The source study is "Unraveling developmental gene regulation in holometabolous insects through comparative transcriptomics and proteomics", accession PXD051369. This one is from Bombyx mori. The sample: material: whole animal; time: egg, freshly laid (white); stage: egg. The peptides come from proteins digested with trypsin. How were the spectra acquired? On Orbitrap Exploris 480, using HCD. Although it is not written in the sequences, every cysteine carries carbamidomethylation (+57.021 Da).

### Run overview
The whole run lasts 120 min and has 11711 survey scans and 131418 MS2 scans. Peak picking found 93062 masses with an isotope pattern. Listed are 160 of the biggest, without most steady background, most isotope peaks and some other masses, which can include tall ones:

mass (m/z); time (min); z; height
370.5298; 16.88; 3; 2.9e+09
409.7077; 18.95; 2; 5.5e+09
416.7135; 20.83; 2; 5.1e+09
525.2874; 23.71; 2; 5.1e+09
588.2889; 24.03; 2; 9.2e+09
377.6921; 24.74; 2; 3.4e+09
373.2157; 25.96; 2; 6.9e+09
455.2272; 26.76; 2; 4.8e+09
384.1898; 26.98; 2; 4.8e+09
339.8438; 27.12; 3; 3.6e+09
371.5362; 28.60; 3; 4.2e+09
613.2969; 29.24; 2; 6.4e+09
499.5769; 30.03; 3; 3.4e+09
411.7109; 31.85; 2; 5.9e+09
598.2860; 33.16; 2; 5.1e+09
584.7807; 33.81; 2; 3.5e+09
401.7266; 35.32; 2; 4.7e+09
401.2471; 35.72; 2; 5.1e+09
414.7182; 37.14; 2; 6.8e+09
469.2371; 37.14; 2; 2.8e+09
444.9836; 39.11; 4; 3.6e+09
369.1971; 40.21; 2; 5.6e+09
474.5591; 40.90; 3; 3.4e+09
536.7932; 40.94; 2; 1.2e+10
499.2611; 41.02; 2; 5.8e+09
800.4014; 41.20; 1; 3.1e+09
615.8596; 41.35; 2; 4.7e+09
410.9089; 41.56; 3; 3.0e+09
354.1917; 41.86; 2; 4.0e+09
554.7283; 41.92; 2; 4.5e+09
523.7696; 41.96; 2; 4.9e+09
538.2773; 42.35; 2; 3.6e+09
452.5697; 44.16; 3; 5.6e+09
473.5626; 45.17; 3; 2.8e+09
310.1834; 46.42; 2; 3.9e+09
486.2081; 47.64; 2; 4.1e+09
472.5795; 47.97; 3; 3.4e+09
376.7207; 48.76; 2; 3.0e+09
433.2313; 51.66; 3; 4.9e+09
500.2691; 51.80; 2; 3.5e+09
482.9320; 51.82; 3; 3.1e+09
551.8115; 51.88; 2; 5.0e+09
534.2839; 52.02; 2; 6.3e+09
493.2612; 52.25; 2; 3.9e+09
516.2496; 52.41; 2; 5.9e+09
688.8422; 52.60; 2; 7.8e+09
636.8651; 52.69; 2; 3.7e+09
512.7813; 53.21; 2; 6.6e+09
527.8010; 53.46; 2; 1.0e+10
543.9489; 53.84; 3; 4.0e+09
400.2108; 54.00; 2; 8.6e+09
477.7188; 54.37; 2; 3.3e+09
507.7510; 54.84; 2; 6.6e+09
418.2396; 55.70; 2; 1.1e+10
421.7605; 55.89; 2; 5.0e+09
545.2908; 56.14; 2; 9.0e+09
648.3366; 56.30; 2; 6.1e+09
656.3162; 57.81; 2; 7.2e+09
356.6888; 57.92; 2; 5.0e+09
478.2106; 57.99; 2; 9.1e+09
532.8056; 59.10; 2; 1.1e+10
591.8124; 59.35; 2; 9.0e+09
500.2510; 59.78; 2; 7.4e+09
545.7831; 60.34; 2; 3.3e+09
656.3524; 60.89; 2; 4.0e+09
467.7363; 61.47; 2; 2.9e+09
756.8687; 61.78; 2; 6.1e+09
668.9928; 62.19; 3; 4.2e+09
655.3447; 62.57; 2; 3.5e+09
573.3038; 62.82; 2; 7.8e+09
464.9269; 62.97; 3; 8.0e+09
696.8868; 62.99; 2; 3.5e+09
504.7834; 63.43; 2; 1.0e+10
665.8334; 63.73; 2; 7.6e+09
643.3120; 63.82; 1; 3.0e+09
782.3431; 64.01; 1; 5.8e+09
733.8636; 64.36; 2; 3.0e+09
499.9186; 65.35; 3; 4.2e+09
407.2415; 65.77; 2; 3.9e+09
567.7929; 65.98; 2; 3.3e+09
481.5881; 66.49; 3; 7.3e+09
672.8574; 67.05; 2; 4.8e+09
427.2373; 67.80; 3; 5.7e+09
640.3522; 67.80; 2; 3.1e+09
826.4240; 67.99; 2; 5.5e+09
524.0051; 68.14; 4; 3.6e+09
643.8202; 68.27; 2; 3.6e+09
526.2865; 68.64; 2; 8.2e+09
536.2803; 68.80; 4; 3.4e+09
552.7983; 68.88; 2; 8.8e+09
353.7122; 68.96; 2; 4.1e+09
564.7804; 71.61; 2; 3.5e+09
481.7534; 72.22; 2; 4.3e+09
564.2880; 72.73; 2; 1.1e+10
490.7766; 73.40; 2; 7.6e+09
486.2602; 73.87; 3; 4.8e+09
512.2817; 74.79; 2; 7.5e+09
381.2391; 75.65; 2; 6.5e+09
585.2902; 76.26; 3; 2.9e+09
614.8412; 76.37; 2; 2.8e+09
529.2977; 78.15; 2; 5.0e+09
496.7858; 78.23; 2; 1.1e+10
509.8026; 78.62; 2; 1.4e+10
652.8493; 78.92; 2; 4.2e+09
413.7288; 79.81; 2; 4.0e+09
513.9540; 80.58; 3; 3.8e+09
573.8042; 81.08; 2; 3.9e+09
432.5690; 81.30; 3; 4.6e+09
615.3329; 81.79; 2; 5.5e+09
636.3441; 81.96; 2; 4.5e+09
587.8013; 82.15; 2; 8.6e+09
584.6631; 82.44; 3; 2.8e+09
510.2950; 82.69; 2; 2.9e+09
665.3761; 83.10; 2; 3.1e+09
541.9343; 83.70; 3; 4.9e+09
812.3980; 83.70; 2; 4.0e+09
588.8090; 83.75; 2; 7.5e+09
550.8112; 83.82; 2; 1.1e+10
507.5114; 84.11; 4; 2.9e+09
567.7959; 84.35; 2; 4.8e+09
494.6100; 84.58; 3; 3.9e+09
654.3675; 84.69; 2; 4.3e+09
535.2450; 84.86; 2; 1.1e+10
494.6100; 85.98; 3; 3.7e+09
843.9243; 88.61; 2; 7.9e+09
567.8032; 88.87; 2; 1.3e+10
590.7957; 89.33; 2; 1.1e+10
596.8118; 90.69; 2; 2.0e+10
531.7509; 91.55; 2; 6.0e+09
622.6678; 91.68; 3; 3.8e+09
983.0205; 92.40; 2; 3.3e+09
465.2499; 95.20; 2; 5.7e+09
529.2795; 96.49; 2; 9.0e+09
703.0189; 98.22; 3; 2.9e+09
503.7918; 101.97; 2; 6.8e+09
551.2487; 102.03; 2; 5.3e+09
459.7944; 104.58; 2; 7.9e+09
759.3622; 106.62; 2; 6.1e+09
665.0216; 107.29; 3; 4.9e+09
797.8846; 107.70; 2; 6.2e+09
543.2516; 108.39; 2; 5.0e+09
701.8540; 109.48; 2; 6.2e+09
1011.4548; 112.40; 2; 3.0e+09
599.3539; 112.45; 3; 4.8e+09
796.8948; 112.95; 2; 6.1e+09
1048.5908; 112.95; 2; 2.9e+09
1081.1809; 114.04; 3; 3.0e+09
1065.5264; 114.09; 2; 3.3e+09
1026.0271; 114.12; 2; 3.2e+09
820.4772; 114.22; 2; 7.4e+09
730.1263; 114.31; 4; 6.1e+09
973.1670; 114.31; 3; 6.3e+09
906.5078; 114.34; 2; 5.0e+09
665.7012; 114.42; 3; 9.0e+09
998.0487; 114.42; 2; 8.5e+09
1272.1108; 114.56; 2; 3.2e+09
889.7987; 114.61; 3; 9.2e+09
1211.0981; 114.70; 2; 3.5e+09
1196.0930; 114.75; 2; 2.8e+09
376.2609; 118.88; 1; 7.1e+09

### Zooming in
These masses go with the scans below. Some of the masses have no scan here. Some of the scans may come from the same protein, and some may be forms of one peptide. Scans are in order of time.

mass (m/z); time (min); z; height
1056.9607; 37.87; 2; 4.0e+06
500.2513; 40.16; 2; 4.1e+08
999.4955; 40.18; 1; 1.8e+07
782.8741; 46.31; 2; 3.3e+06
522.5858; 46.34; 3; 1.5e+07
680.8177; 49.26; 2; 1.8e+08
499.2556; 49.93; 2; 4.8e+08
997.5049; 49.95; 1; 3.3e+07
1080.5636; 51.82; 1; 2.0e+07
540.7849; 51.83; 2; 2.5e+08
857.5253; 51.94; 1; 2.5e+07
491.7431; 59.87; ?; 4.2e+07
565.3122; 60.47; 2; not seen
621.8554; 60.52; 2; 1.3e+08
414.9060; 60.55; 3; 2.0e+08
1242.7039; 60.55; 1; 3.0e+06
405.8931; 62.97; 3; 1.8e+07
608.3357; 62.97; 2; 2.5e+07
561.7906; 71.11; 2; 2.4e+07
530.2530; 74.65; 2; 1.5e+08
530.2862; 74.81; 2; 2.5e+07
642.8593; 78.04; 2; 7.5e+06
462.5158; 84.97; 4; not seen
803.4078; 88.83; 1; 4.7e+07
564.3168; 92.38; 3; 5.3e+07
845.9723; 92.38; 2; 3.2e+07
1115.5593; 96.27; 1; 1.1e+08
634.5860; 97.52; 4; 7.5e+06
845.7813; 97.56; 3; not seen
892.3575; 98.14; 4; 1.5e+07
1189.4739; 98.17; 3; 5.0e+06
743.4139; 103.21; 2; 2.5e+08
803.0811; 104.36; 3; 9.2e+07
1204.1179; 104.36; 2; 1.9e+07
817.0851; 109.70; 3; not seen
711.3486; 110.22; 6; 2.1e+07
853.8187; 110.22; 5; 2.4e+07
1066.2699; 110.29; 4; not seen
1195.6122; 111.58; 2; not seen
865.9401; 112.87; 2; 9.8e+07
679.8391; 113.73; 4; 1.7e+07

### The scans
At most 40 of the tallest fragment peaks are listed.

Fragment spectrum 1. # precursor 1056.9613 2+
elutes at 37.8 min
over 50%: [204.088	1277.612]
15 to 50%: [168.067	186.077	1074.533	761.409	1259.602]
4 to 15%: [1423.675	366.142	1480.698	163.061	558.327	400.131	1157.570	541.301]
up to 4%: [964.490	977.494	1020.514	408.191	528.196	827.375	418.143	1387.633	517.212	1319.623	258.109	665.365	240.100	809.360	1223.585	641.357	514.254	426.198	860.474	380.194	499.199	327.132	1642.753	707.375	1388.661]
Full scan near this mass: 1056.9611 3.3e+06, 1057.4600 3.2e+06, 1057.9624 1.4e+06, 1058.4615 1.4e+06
Candidate sequences:
1. EQCVPNVTK with an N-glycan of about 1038 Da, composition not settled: good, 90%
Peaks accounted for: 168.067 HexNAc-2H2O oxonium, 186.077 HexNAc-H2O oxonium, 204.088 HexNAc oxonium, 240.100 b2-H2O, 258.109 b2, 366.142 HexHexNAc oxonium, 400.131 b3-H2O, 418.143 b3, 499.199 b4-H2O, 517.212 b4, 528.196 Hex2HexNAc oxonium, 541.301 y5-NH3, 558.327 y5, 809.360 b7-H2O, 827.375 b7, 1074.533 Y0, 1277.612 Y1, 1423.675 Y1+Fuc, 1480.698 Y2, 1642.753 Y3

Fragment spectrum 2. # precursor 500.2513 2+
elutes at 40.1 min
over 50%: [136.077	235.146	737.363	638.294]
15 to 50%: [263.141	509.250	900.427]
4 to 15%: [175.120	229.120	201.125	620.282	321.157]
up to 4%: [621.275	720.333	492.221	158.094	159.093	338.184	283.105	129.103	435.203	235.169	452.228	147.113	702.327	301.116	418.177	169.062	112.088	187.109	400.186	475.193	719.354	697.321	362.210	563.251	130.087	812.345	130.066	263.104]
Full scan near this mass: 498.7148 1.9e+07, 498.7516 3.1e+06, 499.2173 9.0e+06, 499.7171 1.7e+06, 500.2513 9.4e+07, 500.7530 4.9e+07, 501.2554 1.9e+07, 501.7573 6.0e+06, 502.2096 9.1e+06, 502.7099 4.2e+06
Candidate sequences:
1. VYVEGNYR: firm, 99%
Peaks accounted for: 112.088 imm. R-NH3, 136.077 imm. Y, 158.094 y1-NH3, 175.120 y1, 201.125 internal VE-CO, 229.120 internal VE, 235.146 a2, 263.141 b2, 283.105 internal EGN-H2O, 301.116 internal EGN, 321.157 y2-NH3, 338.184 y2, 362.210 b3, 400.186 internal VEGN, 435.203 y3-NH3, 452.228 y3, 492.221 y4-NH3, 509.250 y4, 620.282 y5-H2O, 638.294 y5, 719.354 y6-H2O, 720.333 y6-NH3, 737.363 y6, 900.427 y7

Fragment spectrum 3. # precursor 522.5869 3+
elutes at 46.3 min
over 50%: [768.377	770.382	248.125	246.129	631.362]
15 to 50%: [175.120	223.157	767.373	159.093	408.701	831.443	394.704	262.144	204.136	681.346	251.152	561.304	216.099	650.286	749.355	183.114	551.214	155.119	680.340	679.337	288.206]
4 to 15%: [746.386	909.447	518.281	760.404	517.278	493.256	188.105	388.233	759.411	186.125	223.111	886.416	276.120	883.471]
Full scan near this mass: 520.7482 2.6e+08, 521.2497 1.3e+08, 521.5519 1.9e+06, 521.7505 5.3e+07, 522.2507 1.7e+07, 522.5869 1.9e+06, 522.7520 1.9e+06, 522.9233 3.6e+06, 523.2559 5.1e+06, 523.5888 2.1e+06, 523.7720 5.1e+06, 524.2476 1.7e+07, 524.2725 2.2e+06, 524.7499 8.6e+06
Candidate sequences:
1. HLNQWHVVCEDK via the M+1 peak: firm, 99%
Peaks accounted for: 159.093 imm. W, 223.157 a2, 251.152 b2, 262.144 y2, 408.701 b6²⁺, 493.256 b4, 551.214 y4, 650.286 y5, 679.337 b5, 680.340 b5 isotope, 749.355 y6, 886.416 y7

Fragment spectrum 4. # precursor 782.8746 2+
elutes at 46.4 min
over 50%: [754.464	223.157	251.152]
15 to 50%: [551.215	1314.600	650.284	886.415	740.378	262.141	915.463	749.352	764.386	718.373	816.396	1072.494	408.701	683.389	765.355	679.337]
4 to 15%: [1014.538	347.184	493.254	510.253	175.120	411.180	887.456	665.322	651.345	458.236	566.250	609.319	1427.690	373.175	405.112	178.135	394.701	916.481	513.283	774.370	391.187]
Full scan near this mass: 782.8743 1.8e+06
Candidate sequences:
1. HLNQWHVVCEDK: firm, 99%
Peaks accounted for: 223.157 a2, 251.152 b2, 262.141 y2, 347.184 b3-H2O, 373.175 y3-H2O, 391.187 y3, 405.112 internal CED, 408.701 b6²⁺, 458.236 b7²⁺, 493.254 b4, 551.215 y4, 566.250 internal NQWH, 650.284 y5, 651.345 a5, 679.337 b5, 749.352 y6, 816.396 b6, 886.415 y7, 915.463 b7, 1014.538 b8, 1072.494 y8, 1314.600 y10, 1427.690 y11

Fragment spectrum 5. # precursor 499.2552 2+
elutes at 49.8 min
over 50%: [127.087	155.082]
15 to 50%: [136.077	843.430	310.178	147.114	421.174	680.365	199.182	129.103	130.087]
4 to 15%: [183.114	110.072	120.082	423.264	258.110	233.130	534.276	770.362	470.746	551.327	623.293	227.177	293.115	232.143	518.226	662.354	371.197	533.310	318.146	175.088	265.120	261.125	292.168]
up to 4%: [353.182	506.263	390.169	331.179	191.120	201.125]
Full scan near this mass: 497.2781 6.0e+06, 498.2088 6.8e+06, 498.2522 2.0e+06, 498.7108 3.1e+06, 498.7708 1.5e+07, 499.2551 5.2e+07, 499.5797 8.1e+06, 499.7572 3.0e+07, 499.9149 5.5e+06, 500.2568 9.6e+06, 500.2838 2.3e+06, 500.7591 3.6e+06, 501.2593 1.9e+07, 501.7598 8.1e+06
Candidate sequences:
1. GPYEQIYK: firm, 99%
Peaks accounted for: 127.087 a2, 129.103 y1-H2O, 130.087 y1-NH3, 136.077 imm. Y, 147.114 y1, 155.082 b2, 233.130 internal PY-CO, 258.110 internal EQ, 261.125 internal PY, 265.120 internal YE-CO, 292.168 y2-H2O, 293.115 internal YE, 310.178 y2, 318.146 b3, 353.182 internal EQI-H2O, 371.197 internal EQI, 390.169 internal PYE, 421.174 internal YEQ, 423.264 y3, 470.746 y7²⁺, 518.226 internal PYEQ, 533.310 y4-H2O, 551.327 y4, 662.354 y5-H2O, 680.365 y5, 843.430 y6

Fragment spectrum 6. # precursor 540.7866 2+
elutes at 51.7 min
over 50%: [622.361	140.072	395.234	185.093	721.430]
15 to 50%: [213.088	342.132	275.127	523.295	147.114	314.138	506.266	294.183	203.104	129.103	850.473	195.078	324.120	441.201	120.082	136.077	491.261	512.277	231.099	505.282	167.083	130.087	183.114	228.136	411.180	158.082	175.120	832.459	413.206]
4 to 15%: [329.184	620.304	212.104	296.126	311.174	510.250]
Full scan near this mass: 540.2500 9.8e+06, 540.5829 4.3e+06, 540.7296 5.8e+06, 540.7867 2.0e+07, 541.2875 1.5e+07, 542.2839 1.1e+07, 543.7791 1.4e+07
Candidate sequences:
1. ETEVVQTFK: firm, 99%
Peaks accounted for: 120.082 imm. F, 129.103 y1-H2O, 130.087 y1-NH3, 147.114 y1, 203.104 a2, 213.088 b2-H2O, 228.136 internal VQ, 231.099 b2, 294.183 y2, 311.174 internal VQT-H2O, 329.184 internal VQT, 342.132 b3-H2O, 395.234 y3, 441.201 b4-H2O, 505.282 y4-H2O, 506.266 y4-NH3, 523.295 y4, 622.361 y5, 721.430 y6, 832.459 y7-H2O, 850.473 y7
Further peaks fit a co-eluting peptide: SWHVVM(ox)QDESTQR (3+), giving 175.120 y1, 411.180 b3, 491.261 y4, 510.250 b4, 620.304 y5

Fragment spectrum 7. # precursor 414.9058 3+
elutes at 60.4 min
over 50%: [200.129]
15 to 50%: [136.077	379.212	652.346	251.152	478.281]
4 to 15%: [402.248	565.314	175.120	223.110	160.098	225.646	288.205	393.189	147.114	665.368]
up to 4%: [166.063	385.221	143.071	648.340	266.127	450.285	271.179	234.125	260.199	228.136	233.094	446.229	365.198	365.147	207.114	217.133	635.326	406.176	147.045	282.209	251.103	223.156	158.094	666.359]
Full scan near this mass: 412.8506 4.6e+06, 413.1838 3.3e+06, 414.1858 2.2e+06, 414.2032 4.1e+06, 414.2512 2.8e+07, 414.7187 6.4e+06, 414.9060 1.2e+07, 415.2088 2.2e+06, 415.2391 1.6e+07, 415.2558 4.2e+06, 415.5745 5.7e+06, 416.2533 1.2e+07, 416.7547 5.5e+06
Candidate sequences:
1. IHQVISYNLR: firm, 99%
Peaks accounted for: 136.077 imm. Y, 158.094 y1-NH3, 175.120 y1, 223.110 internal SY-CO, 223.156 a2, 228.136 internal QV, 233.094 internal SY-H2O, 251.103 internal SY, 251.152 b2, 266.127 internal HQ, 271.179 y2-NH3, 288.205 y2, 365.147 internal SYN, 365.198 internal HQV, 379.212 b3, 385.221 y3-NH3, 402.248 y3, 450.285 a4, 478.281 b4, 565.314 y4, 635.326 y5-NH3, 652.346 y5

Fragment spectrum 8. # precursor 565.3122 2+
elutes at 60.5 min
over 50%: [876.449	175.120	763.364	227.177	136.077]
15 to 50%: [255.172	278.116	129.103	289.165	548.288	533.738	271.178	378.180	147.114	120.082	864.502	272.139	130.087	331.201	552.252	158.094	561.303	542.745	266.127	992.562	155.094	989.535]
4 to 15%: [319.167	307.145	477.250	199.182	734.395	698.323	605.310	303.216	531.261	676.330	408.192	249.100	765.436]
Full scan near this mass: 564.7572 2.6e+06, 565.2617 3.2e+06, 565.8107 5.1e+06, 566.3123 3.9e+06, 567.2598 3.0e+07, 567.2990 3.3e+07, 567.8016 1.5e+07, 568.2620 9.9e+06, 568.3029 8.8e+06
Candidate sequences:
1. HQVISYNLR: firm, 99%
Peaks accounted for: 136.077 imm. Y, 158.094 y1-NH3, 175.120 y1, 249.100 b2-NH3, 266.127 b2, 271.178 y2-NH3, 548.288 b5-NH3, 765.436 y6, 864.502 y7, 992.562 y8

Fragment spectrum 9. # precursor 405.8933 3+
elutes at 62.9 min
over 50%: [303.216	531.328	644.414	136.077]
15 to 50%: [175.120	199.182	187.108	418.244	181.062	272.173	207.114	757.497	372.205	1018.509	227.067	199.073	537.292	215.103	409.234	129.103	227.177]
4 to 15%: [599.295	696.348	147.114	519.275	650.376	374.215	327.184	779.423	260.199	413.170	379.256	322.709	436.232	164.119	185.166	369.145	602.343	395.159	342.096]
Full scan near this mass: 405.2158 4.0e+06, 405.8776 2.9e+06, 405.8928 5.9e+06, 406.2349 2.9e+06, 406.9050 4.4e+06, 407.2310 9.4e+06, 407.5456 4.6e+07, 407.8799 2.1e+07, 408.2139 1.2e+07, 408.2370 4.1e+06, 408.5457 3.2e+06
Candidate sequences:
1. EDDVLLIDKR: firm, 99%
Peaks accounted for: 175.120 y1, 227.067 b2-H2O, 303.216 y2, 322.709 y5²⁺, 342.096 b3-H2O, 379.256 y6²⁺, 418.244 y3, 531.328 y4, 644.414 y5, 757.497 y6

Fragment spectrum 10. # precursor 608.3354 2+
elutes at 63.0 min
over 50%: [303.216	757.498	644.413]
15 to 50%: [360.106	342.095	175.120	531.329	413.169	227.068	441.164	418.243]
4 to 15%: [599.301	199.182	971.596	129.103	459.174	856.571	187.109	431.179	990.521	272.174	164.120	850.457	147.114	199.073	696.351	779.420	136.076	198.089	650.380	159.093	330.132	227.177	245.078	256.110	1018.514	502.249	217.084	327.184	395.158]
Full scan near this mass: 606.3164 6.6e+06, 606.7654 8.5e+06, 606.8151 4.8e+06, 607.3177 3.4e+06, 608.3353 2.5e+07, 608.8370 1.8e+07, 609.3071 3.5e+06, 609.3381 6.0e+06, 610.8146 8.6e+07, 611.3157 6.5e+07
Same neutral mass as scan 9, at another charge and at about the same time. Shared peaks include scan 9's y1, y2, y3, y4, y5 and y6.
Candidate sequences:
1. EDDVLLIDKR: firm, 99%
Peaks accounted for: 175.120 y1, 199.182 internal LL-CO, 217.084 a2, 227.068 b2-H2O, 227.177 internal LL, 245.078 b2, 303.216 y2, 330.132 internal DDV, 342.095 b3-H2O, 360.106 b3, 418.243 y3, 431.179 a4, 441.164 b4-H2O, 459.174 b4, 531.329 y4, 644.413 y5, 757.498 y6, 856.571 y7, 971.596 y8

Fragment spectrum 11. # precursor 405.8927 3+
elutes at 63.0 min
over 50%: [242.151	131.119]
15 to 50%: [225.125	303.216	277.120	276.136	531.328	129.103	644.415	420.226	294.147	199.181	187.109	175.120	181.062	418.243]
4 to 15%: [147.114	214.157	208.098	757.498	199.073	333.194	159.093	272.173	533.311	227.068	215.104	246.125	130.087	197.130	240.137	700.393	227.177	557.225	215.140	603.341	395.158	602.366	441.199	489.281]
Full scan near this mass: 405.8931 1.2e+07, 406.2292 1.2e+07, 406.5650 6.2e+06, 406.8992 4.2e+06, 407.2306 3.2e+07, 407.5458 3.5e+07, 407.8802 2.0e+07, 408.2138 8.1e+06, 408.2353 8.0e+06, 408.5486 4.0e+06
Same neutral mass as scan 10, in a different charge state and at about the same time. The peaks in common include scan 10's y1, y2, y3, y4, y5 and y6.
Candidate sequences:
1. EDDVLLIDKR: firm, 99%
Peaks accounted for: 175.120 y1, 227.068 b2-H2O, 303.216 y2, 418.243 y3, 531.328 y4, 644.415 y5, 757.498 y6

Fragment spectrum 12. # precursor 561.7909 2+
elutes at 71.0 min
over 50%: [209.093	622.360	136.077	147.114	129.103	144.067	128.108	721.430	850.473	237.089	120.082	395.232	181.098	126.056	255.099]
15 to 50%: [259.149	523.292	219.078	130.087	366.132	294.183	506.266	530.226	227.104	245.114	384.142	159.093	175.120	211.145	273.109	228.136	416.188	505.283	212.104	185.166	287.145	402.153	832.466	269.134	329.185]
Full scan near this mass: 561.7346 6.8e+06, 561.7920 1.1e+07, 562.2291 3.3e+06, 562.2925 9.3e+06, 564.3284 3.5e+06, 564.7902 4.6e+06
Compared with scan 6, this peptide measures about 42.01 Da heavier. Shared peaks include that scan's y1, y2, y3, y4, y5, y6 and y7. Moved by the same mass: scan 6's b2 to 273.109.
Candidate sequences:
1. (ac)-ETEVVQTFK: good, 90%
Peaks accounted for: 120.082 imm. F, 129.103 y1-H2O, 130.087 y1-NH3, 144.067 a1, 147.114 y1, 228.136 internal VQ, 245.114 a2, 255.099 b2-H2O, 273.109 b2, 294.183 y2, 329.185 internal VQT, 384.142 b3-H2O, 395.232 y3, 402.153 b3, 505.283 y4-H2O, 506.266 y4-NH3, 523.292 y4, 622.360 y5, 721.430 y6, 832.466 y7-H2O, 850.473 y7

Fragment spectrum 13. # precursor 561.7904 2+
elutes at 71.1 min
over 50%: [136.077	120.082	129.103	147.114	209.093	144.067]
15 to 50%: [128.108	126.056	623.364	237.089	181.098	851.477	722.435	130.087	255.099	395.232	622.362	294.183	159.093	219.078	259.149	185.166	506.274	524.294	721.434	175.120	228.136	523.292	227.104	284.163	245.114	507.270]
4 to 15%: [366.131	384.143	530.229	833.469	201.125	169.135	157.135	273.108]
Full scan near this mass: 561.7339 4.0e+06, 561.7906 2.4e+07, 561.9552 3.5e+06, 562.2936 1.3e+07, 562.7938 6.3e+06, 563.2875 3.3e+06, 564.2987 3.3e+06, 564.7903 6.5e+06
The same precursor as scan 12 and at about the same time. Shared peaks include scan 12's b2, y1, y2, y3, y4, y5 and y6.
Candidate sequences:
1. (ac)-ETEVVQTFK: fair, 75%
Peaks accounted for: 120.082 imm. F, 129.103 y1-H2O, 130.087 y1-NH3, 144.067 a1, 147.114 y1, 245.114 a2, 255.099 b2-H2O, 273.108 b2, 294.183 y2, 384.143 b3-H2O, 395.232 y3, 523.292 y4, 622.362 y5, 721.434 y6

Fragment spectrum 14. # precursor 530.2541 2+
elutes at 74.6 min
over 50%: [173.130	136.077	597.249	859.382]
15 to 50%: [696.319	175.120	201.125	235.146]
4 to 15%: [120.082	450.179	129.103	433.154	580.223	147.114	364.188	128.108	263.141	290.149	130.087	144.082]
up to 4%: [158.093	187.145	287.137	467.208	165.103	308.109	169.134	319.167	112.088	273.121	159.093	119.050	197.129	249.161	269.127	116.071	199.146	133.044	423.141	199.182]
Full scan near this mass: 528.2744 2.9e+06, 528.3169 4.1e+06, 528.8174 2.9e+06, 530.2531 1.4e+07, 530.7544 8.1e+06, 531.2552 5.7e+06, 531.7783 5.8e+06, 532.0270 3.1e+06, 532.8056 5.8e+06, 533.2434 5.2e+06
Candidate sequences:
1. SLYVFCDR: firm, 99%
Peaks accounted for: 112.088 imm. R-NH3, 120.082 imm. F, 133.044 imm. C(cam), 136.077 imm. Y, 158.093 y1-NH3, 173.130 a2, 175.120 y1, 201.125 b2, 235.146 internal YV-CO, 263.141 internal YV, 273.121 y2-NH3, 290.149 y2, 308.109 internal FC, 364.188 b3, 433.154 y3-NH3, 450.179 y3, 580.223 y4-NH3, 597.249 y4, 696.319 y5, 859.382 y6

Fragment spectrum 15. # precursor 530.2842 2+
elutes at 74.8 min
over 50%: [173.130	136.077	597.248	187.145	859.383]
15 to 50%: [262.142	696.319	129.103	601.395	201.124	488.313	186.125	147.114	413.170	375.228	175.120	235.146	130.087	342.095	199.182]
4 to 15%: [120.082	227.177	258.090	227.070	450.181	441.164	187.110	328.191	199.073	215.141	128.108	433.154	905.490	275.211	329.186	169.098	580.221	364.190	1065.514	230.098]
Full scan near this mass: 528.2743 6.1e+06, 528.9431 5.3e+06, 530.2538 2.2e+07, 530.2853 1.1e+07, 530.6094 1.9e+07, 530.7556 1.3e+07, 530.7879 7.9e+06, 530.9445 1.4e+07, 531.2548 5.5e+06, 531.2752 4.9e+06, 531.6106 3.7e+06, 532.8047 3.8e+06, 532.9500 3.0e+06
Compared with scan 10, this peptide measures about 156.10 Da lighter. Shifted by that mass: scan 10's y2 to 147.114 (y1 here), y3 to 262.142 (y2 here), y4 to 375.228 (y3 here), y5 to 488.313 (y4 here), y6 to 601.395 (y5 here).
Candidate sequences:
1. EDDVLLIDK: firm, 99%
Peaks accounted for: 129.103 y1-H2O, 130.087 y1-NH3, 147.114 y1, 227.070 b2-H2O, 262.142 y2, 328.191 internal DVL, 342.095 b3-H2O, 375.228 y3, 441.164 b4-H2O, 488.313 y4, 601.395 y5

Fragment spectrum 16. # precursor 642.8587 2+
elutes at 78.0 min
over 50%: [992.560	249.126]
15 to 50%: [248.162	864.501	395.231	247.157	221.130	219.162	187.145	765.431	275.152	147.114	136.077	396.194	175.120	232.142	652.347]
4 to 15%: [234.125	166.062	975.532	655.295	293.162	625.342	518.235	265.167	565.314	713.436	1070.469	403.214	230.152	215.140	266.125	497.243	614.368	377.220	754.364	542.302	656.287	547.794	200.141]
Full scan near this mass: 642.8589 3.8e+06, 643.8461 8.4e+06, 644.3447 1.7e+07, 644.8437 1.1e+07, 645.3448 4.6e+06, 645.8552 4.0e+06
Compared with scan 7, the neutral mass is about 42.01 Da heavier. Shared peaks include scan 7's y1, y4 and y5. Moved by the same mass: scan 7's b2 to 293.162.
Candidate sequences:
1. (ac)-IHQVISYNLR: fair, 70%
Peaks accounted for: 136.077 imm. Y, 175.120 y1, 265.167 a2, 275.152 b2-H2O, 293.162 b2, 403.214 b3-H2O, 565.314 y4, 652.347 y5, 765.431 y6, 864.501 y7, 975.532 y8-NH3, 992.560 y8

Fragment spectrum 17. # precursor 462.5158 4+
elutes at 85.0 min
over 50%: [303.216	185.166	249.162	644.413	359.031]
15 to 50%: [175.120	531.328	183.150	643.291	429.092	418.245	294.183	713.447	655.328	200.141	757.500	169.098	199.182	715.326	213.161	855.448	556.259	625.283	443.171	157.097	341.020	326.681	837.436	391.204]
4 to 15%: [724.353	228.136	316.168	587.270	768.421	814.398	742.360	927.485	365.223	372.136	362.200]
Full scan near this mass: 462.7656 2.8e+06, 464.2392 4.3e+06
Relative to scan 9, the neutral mass is about 631.38 Da heavier. The peaks in common include scan 9's y1, y2, y3, y4, y5 and y6.
Candidate sequences:
1. YINIKEDDVLLIDKR: firm, 99%
Peaks accounted for: 175.120 y1, 249.162 a2, 303.216 y2, 391.204 b3, 418.245 y3, 531.328 y4, 644.413 y5, 757.500 y6

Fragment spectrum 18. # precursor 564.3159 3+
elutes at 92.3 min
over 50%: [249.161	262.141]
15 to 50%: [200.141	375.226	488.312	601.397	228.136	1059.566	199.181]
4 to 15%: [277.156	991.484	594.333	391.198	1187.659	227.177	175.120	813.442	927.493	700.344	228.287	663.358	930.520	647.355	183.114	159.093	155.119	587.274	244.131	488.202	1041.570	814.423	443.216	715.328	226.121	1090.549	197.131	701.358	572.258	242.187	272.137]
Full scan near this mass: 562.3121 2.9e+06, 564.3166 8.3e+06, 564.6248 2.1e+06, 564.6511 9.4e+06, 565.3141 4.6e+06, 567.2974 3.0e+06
Relative to scan 17, the neutral mass is about 156.11 Da lighter. Recurring here: scan 17's b3. Shifted by that mass: that scan's y3 to 262.141 (y2 here), y4 to 375.226 (y3 here), y5 to 488.312 (y4 here), y6 to 601.397 (y5 here).
Candidate sequences:
1. YINIKEDDVLLIDK: firm, 99%
Peaks accounted for: 199.181 internal LL-CO, 200.141 internal IN-CO, 227.177 internal LL, 228.136 internal IN, 242.187 internal IK, 244.131 y2-H2O, 249.161 a2, 262.141 y2, 277.156 b2, 375.226 y3, 391.198 b3, 443.216 internal DDVL, 488.202 internal KEDD, 488.312 y4, 594.333 y10²⁺, 601.397 y5, 930.520 y8, 991.484 b8, 1059.566 y9, 1090.549 b9, 1187.659 y10

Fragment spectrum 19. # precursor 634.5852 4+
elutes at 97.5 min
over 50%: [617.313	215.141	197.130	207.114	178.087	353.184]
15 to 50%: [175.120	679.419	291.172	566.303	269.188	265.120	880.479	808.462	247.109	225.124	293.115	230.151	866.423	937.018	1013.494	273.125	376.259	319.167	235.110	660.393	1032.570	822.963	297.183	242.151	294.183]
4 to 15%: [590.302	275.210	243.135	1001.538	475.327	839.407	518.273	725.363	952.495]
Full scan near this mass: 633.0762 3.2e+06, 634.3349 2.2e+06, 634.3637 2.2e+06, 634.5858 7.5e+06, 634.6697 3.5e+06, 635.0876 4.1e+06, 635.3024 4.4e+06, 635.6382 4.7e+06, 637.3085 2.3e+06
Candidate sequences:
1. ELQYEIDDRPQINLEGFVTKK: firm, 99%
Peaks accounted for: 215.141 a2, 225.124 b2-H2O, 243.135 b2, 275.210 y2, 353.184 b3-H2O, 376.259 y3, 475.327 y4, 679.419 y6, 808.462 y7, 822.963 y14²⁺, 880.479 y15²⁺, 937.018 y16²⁺, 1001.538 y17²⁺

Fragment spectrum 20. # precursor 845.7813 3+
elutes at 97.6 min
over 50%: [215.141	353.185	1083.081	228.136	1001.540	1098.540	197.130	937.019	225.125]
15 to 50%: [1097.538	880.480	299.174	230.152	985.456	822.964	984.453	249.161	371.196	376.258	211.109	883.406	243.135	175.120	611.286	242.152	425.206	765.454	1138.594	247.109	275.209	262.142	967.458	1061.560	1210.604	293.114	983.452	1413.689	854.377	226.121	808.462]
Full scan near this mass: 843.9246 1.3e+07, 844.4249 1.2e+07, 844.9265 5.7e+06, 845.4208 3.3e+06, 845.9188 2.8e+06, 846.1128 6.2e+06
Same neutral mass as scan 19, in a different charge state and at about the same time. The peaks in common include scan 19's b2, y2, y3, y7, y14²⁺, y15²⁺, y16²⁺ and y17²⁺.
Candidate sequences:
1. ELQYEIDDRPQINLEGFVTKK: firm, 99%
Peaks accounted for: 215.141 a2, 225.125 b2-H2O, 226.121 internal PQ, 228.136 internal IN, 230.152 internal TK, 242.152 internal LQ, 243.135 b2, 275.209 y2, 293.114 internal YE, 353.185 b3-H2O, 371.196 b3, 376.258 y3, 765.454 y13²⁺, 808.462 y7, 822.964 y14²⁺, 880.480 y15²⁺, 937.019 y16²⁺, 1001.540 y17²⁺, 1083.081 y18²⁺, 1138.594 y19-NH3²⁺

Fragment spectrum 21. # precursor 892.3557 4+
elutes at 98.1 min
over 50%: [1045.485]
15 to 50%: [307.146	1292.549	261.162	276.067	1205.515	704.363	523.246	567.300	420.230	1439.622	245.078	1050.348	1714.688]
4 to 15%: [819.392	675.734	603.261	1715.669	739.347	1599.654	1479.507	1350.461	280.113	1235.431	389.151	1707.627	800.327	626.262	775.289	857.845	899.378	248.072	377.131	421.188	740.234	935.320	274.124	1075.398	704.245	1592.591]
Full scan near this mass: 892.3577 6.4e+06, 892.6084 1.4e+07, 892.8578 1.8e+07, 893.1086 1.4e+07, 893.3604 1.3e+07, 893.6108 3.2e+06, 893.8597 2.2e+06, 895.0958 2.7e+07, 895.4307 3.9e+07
Candidate sequences:
1. FLCDGSFHCADGQDELDCFSCPEDHFLCK: good, 90%
Peaks accounted for: 245.078 internal DE, 248.072 internal SC, 261.162 b2, 274.124 internal LC, 276.067 internal CD, 307.146 y2, 389.151 internal LCD, 420.230 y3, 523.246 y8²⁺, 567.300 y4, 603.261 y9²⁺, 626.262 internal PEDHF, 704.363 y5, 739.347 internal PEDHFL, 800.327 y12²⁺, 819.392 y6, 857.845 y13²⁺, 1045.485 y8, 1205.515 y9, 1292.549 y10, 1439.622 y11, 1592.591 b14-H2O, 1599.654 y12, 1714.688 y13

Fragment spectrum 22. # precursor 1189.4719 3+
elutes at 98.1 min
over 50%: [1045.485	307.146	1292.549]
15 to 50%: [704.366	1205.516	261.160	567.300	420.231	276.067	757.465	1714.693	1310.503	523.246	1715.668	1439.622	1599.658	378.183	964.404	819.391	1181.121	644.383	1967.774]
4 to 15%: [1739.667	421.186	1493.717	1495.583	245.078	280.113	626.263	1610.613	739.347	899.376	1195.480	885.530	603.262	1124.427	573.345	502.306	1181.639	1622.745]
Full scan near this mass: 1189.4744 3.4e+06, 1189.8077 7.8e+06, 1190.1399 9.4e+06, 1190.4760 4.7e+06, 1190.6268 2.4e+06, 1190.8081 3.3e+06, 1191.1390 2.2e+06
The same neutral mass as scan 21, in a different charge state and at about the same time. Recurring here: that scan's y8, y8²⁺, y9, y9²⁺, y10, y11, y12 and y13.
Candidate sequences:
1. FLCDGSFHCADGQDELDCFSCPEDHFLCK: firm, 99%
Peaks accounted for: 245.078 internal DE, 261.160 b2, 276.067 internal CD, 307.146 y2, 420.231 y3, 523.246 y8²⁺, 567.300 y4, 603.262 y9²⁺, 626.263 internal PEDHF, 704.366 y5, 739.347 internal PEDHFL, 819.391 y6, 964.404 b8, 1045.485 y8, 1124.427 b9, 1195.480 b10, 1205.516 y9, 1292.549 y10, 1310.503 b11, 1439.622 y11, 1495.583 b13, 1599.658 y12, 1610.613 b14, 1714.693 y13, 1739.667 b15, 1967.774 b17

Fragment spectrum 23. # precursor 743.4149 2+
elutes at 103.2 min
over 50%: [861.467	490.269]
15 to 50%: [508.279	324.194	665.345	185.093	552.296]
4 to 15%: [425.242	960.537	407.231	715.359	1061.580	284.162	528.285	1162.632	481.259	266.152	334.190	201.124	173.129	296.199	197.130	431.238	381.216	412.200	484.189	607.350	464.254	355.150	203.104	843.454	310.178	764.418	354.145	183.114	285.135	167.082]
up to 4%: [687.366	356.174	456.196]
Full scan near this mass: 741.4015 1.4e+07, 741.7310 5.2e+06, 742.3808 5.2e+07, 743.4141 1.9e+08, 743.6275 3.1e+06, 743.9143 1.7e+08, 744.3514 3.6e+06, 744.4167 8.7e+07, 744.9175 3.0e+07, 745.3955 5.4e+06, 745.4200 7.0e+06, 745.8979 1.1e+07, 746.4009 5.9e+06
Candidate sequences:
1. (pyro)-QIVTTVPVHFAYK: firm, 99%
Peaks accounted for: 173.129 internal VT-CO, 183.114 internal VT-H2O, 185.093 internal TT-H2O, 197.130 a2, 201.124 internal VT, 203.104 internal TT, 285.135 internal HF, 296.199 a3, 310.178 y2, 324.194 b3, 334.190 internal PVH, 356.174 internal HFA, 381.216 y3, 407.231 b4-H2O, 425.242 b4, 431.238 y7²⁺, 481.259 internal PVHF, 508.279 b5-H2O, 528.285 y4, 552.296 internal PVHFA, 607.350 b6-H2O, 665.345 y5, 715.359 internal PVHFAY, 764.418 y6, 861.467 y7, 960.537 y8, 1061.580 y9, 1162.632 y10

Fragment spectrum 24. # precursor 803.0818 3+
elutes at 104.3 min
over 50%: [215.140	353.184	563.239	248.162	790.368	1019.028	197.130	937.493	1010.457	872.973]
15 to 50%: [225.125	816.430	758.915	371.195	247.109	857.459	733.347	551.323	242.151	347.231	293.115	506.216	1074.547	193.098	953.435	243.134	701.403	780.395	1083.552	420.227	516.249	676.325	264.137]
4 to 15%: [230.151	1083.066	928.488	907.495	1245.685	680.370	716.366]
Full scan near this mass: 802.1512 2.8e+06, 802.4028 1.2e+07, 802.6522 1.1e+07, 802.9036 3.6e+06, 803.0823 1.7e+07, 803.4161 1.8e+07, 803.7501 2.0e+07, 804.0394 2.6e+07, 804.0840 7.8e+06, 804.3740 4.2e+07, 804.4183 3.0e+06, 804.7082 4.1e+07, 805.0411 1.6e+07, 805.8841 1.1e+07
Against scan 19, this peptide measures about 128.09 Da lighter. Recurring here: scan 19's b2. Moved by the same mass, divided by the ion's charge: that scan's y4 to 347.231 (y3 here), y6 to 551.323 (y5 here), y7 to 680.370 (y6 here), y14²⁺ to 758.915 (y13²⁺ here), y15²⁺ to 816.430 (y14²⁺ here).
Candidate sequences:
1. ELQYEIDDRPQINLEGFVTK: firm, 99%
Peaks accounted for: 215.140 a2, 225.125 b2-H2O, 230.151 y2-H2O, 242.151 internal LQ, 243.134 b2, 248.162 y2, 293.115 internal YE, 347.231 y3, 353.184 b3-H2O, 371.195 b3, 516.249 b4-H2O, 551.323 y5, 680.370 y6, 701.403 y12²⁺, 758.915 y13²⁺, 816.430 y14²⁺, 872.973 y15²⁺, 907.495 y8, 928.488 y16-H2O²⁺, 937.493 y16²⁺, 1019.028 y17²⁺, 1074.547 y18-NH3²⁺, 1245.685 y11

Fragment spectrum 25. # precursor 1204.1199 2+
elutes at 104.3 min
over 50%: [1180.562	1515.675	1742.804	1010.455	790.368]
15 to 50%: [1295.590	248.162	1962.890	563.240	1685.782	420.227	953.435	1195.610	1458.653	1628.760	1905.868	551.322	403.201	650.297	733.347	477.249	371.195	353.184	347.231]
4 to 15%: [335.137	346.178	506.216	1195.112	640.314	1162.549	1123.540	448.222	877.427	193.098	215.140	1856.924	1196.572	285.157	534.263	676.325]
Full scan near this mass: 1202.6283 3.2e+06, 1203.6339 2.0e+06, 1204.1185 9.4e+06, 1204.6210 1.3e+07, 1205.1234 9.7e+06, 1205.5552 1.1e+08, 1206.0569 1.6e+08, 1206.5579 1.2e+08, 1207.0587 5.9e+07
The same neutral mass as scan 24, in a different charge state and at about the same time. Recurring here: scan 24's b3, y2, y3 and y5.
Candidate sequences:
1. ELQYEIDDRPQINLEGFVTK: good, 90%
Peaks accounted for: 215.140 a2, 248.162 y2, 347.231 y3, 353.184 b3-H2O, 371.195 b3, 534.263 b4, 551.322 y5, 1162.549 b9, 1195.112 prec-H2O²⁺, 1195.610 prec-NH3²⁺, 1856.924 b15

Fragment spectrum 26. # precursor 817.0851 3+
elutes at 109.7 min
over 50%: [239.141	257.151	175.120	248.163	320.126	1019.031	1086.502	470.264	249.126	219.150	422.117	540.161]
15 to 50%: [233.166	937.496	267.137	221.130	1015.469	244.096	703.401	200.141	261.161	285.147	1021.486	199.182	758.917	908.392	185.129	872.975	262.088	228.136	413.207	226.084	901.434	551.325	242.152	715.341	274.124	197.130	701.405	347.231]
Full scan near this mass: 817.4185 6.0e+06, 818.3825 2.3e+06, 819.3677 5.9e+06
Compared with scan 25, this peptide measures about 42.01 Da heavier. Recurring here: that scan's y2, y3 and y5. Moved by the same mass: scan 25's b3 to 413.207.
Candidate sequences:
1. (ac)-ELQYEIDDRPQINLEGFVTK: good, 85%
Peaks accounted for: 239.141 y4-NH3²⁺, 248.163 y2, 257.151 a2, 267.137 b2-H2O, 285.147 b2, 347.231 y3, 413.207 b3, 470.264 internal INLE, 551.325 y5, 701.405 y12²⁺, 715.341 b11²⁺, 758.917 y13²⁺, 872.975 y15²⁺, 937.496 y16²⁺, 1019.031 y17²⁺

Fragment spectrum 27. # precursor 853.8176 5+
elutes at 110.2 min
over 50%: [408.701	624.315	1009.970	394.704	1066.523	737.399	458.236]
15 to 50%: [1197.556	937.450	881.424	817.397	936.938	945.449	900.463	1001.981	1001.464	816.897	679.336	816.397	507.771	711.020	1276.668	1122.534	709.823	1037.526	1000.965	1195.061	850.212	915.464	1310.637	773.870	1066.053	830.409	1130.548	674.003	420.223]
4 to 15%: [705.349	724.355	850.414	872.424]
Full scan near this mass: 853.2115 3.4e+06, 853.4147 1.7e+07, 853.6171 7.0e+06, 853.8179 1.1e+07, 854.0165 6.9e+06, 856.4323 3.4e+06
Candidate sequences:
1. HLNQWHVVCEDKLTIEQIEQEANHICHYLGFSSAR via the M+3 peak: firm, 99%
Peaks accounted for: 408.701 b6²⁺, 420.223 y4, 458.236 b7²⁺, 507.771 b8²⁺, 624.315 y6, 679.336 b5, 709.823 b11²⁺, 711.020 b17³⁺, 724.355 y12²⁺, 737.399 y7, 773.870 b12²⁺, 816.397 b6, 816.897 y14²⁺, 817.397 y14²⁺ isotope, 830.409 b13²⁺, 872.424 b14-NH3²⁺, 881.424 y15²⁺, 900.463 y8, 915.464 b7, 936.938 y16-NH3²⁺, 945.449 y16²⁺, 1000.965 y17-H2O²⁺, 1001.464 y17-NH3²⁺, 1009.970 y17²⁺, 1037.526 y9, 1130.548 y19²⁺, 1195.061 y20²⁺, 1197.556 y10, 1310.637 y11

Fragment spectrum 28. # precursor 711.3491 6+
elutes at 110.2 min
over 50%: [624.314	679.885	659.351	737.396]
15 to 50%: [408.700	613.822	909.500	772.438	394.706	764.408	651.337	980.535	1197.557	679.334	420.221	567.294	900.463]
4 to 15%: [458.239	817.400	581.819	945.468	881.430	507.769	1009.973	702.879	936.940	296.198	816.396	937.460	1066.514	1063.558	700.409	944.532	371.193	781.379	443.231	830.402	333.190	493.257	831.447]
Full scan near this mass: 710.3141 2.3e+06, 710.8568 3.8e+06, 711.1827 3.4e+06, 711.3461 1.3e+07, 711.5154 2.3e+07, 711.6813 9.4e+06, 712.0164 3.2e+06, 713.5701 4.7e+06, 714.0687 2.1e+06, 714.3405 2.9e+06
Candidate sequences:
1. HLNQWHVVCEDKLTIEQIEQEANHICHYLGFSSAR via the M+1 peak: firm, 98%
Peaks accounted for: 333.190 y3, 371.193 internal IEQ, 408.700 b6²⁺, 420.221 y4, 458.239 b7²⁺, 493.257 b4, 507.769 b8²⁺, 567.294 y5, 624.314 y6, 651.337 a5, 679.334 b5, 737.396 y7, 781.379 y13²⁺, 816.396 b6, 817.400 b6 isotope, 830.402 b13²⁺, 881.430 y15²⁺, 900.463 y8, 936.940 y16-NH3²⁺, 937.460 b15²⁺, 1009.973 y17²⁺, 1066.514 y18²⁺, 1197.557 y10

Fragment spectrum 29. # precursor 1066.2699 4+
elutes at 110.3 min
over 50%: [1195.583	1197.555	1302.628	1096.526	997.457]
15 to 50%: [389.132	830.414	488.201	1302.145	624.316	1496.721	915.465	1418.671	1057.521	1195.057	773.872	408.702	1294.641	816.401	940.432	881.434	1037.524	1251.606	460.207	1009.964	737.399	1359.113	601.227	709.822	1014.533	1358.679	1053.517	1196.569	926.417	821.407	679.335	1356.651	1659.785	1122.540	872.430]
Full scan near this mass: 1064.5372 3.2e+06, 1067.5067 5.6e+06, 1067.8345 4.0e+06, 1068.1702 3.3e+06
Against scan 4, the neutral mass is about 2697.32 Da heavier. Recurring here: scan 4's b5, b6, b6²⁺, b7 and b8.
Candidate sequences:
1. HLNQWHVVCEDKLTIEQIEQEANHICHYLGFSSAR: good, 90%
Peaks accounted for: 408.702 b6²⁺, 624.316 y6, 679.335 b5, 709.822 b11²⁺, 737.399 y7, 773.872 b12²⁺, 816.401 b6, 821.407 b13-H2O²⁺, 830.414 b13²⁺, 872.430 b14-NH3²⁺, 915.465 b7, 1009.964 y17²⁺, 1014.533 b8, 1037.524 y9, 1057.521 b17-NH3²⁺, 1195.057 y20²⁺, 1197.555 y10, 1251.606 y21²⁺, 1358.679 y23²⁺

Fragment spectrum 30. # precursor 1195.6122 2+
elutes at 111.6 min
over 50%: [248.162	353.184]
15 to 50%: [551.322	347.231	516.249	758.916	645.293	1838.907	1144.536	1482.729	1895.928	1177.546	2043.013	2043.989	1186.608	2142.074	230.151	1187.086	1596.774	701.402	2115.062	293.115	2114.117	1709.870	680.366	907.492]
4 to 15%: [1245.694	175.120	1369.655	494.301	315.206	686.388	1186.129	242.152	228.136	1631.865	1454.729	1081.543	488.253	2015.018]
Candidate sequences: no peptide assigned

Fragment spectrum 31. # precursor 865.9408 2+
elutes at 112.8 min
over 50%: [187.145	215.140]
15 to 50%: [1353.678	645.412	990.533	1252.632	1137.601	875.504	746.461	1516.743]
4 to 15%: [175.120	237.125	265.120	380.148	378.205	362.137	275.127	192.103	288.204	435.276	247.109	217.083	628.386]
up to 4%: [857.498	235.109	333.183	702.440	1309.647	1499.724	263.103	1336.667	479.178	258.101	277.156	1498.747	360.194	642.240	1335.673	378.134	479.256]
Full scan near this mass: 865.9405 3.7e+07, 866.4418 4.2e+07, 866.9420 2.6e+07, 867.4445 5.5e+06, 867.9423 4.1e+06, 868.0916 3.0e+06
Candidate sequences:
1. TLYTDFDETPLFLR: firm, 99%
Peaks accounted for: 175.120 y1, 187.145 a2, 215.140 b2, 217.083 internal TD, 235.109 internal DF-CO, 237.125 internal YT-CO, 247.109 internal YT-H2O, 263.103 internal DF, 265.120 internal YT, 277.156 internal LY, 288.204 y2, 360.194 b3-H2O, 362.137 internal YTD-H2O, 378.134 internal DFD, 378.205 b3, 380.148 internal YTD, 435.276 y3, 479.178 internal TDFD, 479.256 b4, 628.386 y5-NH3, 645.412 y5, 746.461 y6, 857.498 y7-H2O, 875.504 y7, 990.533 y8, 1137.601 y9, 1252.632 y10, 1335.673 y11-H2O, 1336.667 y11-H2O isotope, 1353.678 y11, 1499.724 y12-NH3, 1516.743 y12

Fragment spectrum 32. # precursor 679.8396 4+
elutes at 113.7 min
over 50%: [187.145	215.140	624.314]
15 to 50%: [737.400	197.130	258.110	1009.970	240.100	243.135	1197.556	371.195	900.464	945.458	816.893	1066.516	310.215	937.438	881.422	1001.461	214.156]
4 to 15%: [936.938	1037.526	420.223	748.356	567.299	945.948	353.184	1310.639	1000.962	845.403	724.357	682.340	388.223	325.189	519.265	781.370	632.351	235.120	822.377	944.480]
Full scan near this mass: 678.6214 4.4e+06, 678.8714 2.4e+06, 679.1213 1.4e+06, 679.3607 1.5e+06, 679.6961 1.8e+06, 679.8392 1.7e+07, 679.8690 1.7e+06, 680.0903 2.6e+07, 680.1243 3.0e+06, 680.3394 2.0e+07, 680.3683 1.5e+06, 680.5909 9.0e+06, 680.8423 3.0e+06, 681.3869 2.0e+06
Against scan 29, the neutral mass is about 1545.72 Da lighter. Recurring here: that scan's y6, y7, y9, y10 and y17²⁺.
Candidate sequences:
1. LTIEQIEQEANHICHYLGFSSAR: firm, 99%
Peaks accounted for: 187.145 a2, 197.130 b2-H2O, 215.140 b2, 240.100 internal EQ-H2O, 243.135 internal IE, 258.110 internal EQ, 310.215 b3-H2O, 353.184 internal IEQ-H2O, 371.195 internal IEQ, 420.223 y4, 519.265 y9²⁺, 567.299 y5, 624.314 y6, 724.357 y12²⁺, 737.400 y7, 781.370 y13²⁺, 816.893 y14²⁺, 881.422 y15²⁺, 900.464 y8, 936.938 y16-NH3²⁺, 937.438 y16-NH3²⁺ isotope, 1000.962 y17-H2O²⁺, 1001.461 y17-NH3²⁺, 1009.970 y17²⁺, 1037.526 y9, 1066.516 y18²⁺, 1197.556 y10, 1310.639 y11

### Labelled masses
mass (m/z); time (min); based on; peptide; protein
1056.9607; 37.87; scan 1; EQCVPNVTK with an N-glycan of about 1038 Da, composition not settled; Serine protease nudel (A0A8R2C6P3)
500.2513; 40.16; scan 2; VYVEGNYR; Serine protease nudel (A0A8R2C6P3)
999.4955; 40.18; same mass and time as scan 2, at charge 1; VYVEGNYR; Serine protease nudel (A0A8R2C6P3)
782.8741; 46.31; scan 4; HLNQWHVVCEDK; Serine protease nudel (A0A8R2C6P3)
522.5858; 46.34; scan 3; HLNQWHVVCEDK via the M+1 peak; Serine protease nudel (A0A8R2C6P3)
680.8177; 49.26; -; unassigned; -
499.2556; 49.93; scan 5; GPYEQIYK; Serine protease nudel (A0A8R2C6P3)
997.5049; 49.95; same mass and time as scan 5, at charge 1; GPYEQIYK; Serine protease nudel (A0A8R2C6P3)
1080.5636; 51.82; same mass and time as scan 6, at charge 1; ETEVVQTFK; Serine protease nudel (A0A8R2C6P3)
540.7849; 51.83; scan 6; ETEVVQTFK; Serine protease nudel (A0A8R2C6P3)
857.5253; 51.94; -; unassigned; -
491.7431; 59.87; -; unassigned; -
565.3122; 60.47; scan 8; HQVISYNLR; Serine protease nudel (A0A8R2C6P3)
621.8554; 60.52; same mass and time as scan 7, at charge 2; IHQVISYNLR; Serine protease nudel (A0A8R2C6P3)
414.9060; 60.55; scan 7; IHQVISYNLR; Serine protease nudel (A0A8R2C6P3)
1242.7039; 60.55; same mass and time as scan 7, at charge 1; IHQVISYNLR; Serine protease nudel (A0A8R2C6P3)
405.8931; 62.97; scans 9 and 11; EDDVLLIDKR; Serine protease nudel (A0A8R2C6P3)
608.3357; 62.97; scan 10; EDDVLLIDKR; Serine protease nudel (A0A8R2C6P3)
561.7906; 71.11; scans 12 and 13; (ac)-ETEVVQTFK; Serine protease nudel (A0A8R2C6P3)
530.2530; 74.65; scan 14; SLYVFCDR; Serine protease nudel (A0A8R2C6P3)
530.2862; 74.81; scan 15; EDDVLLIDK; Serine protease nudel (A0A8R2C6P3)
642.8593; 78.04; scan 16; (ac)-IHQVISYNLR (uncertain); Serine protease nudel (A0A8R2C6P3), if the peptide is right
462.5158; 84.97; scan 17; YINIKEDDVLLIDKR; Serine protease nudel (A0A8R2C6P3)
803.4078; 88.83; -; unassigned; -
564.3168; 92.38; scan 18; YINIKEDDVLLIDK; Serine protease nudel (A0A8R2C6P3)
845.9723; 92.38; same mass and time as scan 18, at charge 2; YINIKEDDVLLIDK; Serine protease nudel (A0A8R2C6P3)
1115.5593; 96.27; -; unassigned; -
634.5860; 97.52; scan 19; ELQYEIDDRPQINLEGFVTKK; Serine protease nudel (A0A8R2C6P3)
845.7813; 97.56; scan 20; ELQYEIDDRPQINLEGFVTKK; Serine protease nudel (A0A8R2C6P3)
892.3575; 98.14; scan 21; FLCDGSFHCADGQDELDCFSCPEDHFLCK; Serine protease nudel (A0A8R2C6P3)
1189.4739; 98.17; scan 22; FLCDGSFHCADGQDELDCFSCPEDHFLCK; Serine protease nudel (A0A8R2C6P3)
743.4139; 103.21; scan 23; (pyro)-QIVTTVPVHFAYK; Serine protease nudel (A0A8R2C6P3)
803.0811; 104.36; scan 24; ELQYEIDDRPQINLEGFVTK; Serine protease nudel (A0A8R2C6P3)
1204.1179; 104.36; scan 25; ELQYEIDDRPQINLEGFVTK; Serine protease nudel (A0A8R2C6P3)
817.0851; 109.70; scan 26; (ac)-ELQYEIDDRPQINLEGFVTK; Serine protease nudel (A0A8R2C6P3)
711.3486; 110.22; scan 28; HLNQWHVVCEDKLTIEQIEQEANHICHYLGFSSAR via the M+1 peak; Serine protease nudel (A0A8R2C6P3)
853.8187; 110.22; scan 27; HLNQWHVVCEDKLTIEQIEQEANHICHYLGFSSAR via the M+3 peak; Serine protease nudel (A0A8R2C6P3)
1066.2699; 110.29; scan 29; HLNQWHVVCEDKLTIEQIEQEANHICHYLGFSSAR; Serine protease nudel (A0A8R2C6P3)
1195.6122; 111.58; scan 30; unassigned; -
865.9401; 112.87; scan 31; TLYTDFDETPLFLR; Serine protease nudel (A0A8R2C6P3)
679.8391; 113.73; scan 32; LTIEQIEQEANHICHYLGFSSAR; Serine protease nudel (A0A8R2C6P3)

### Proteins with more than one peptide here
- Scans 1, 2, 3, 4, 5, 6, 7, 8, 9, 10, 11, 12, 14, 15, 17, 18, 19, 20, 21, 22, 23, 24, 25, 26, 27, 28, 29, 31 and 32: 19 peptides of Serine protease nudel (692672, A0A8R2C6P3). These scans cover residues 1265-1274, 1303-1331, 1366-1421, 1427-1441, 1445-1457, 1479-1487, 1491-1521, 1528-1535 and 1577-1584 of its 2014 residues. Scans 13 and 16 may belong here too.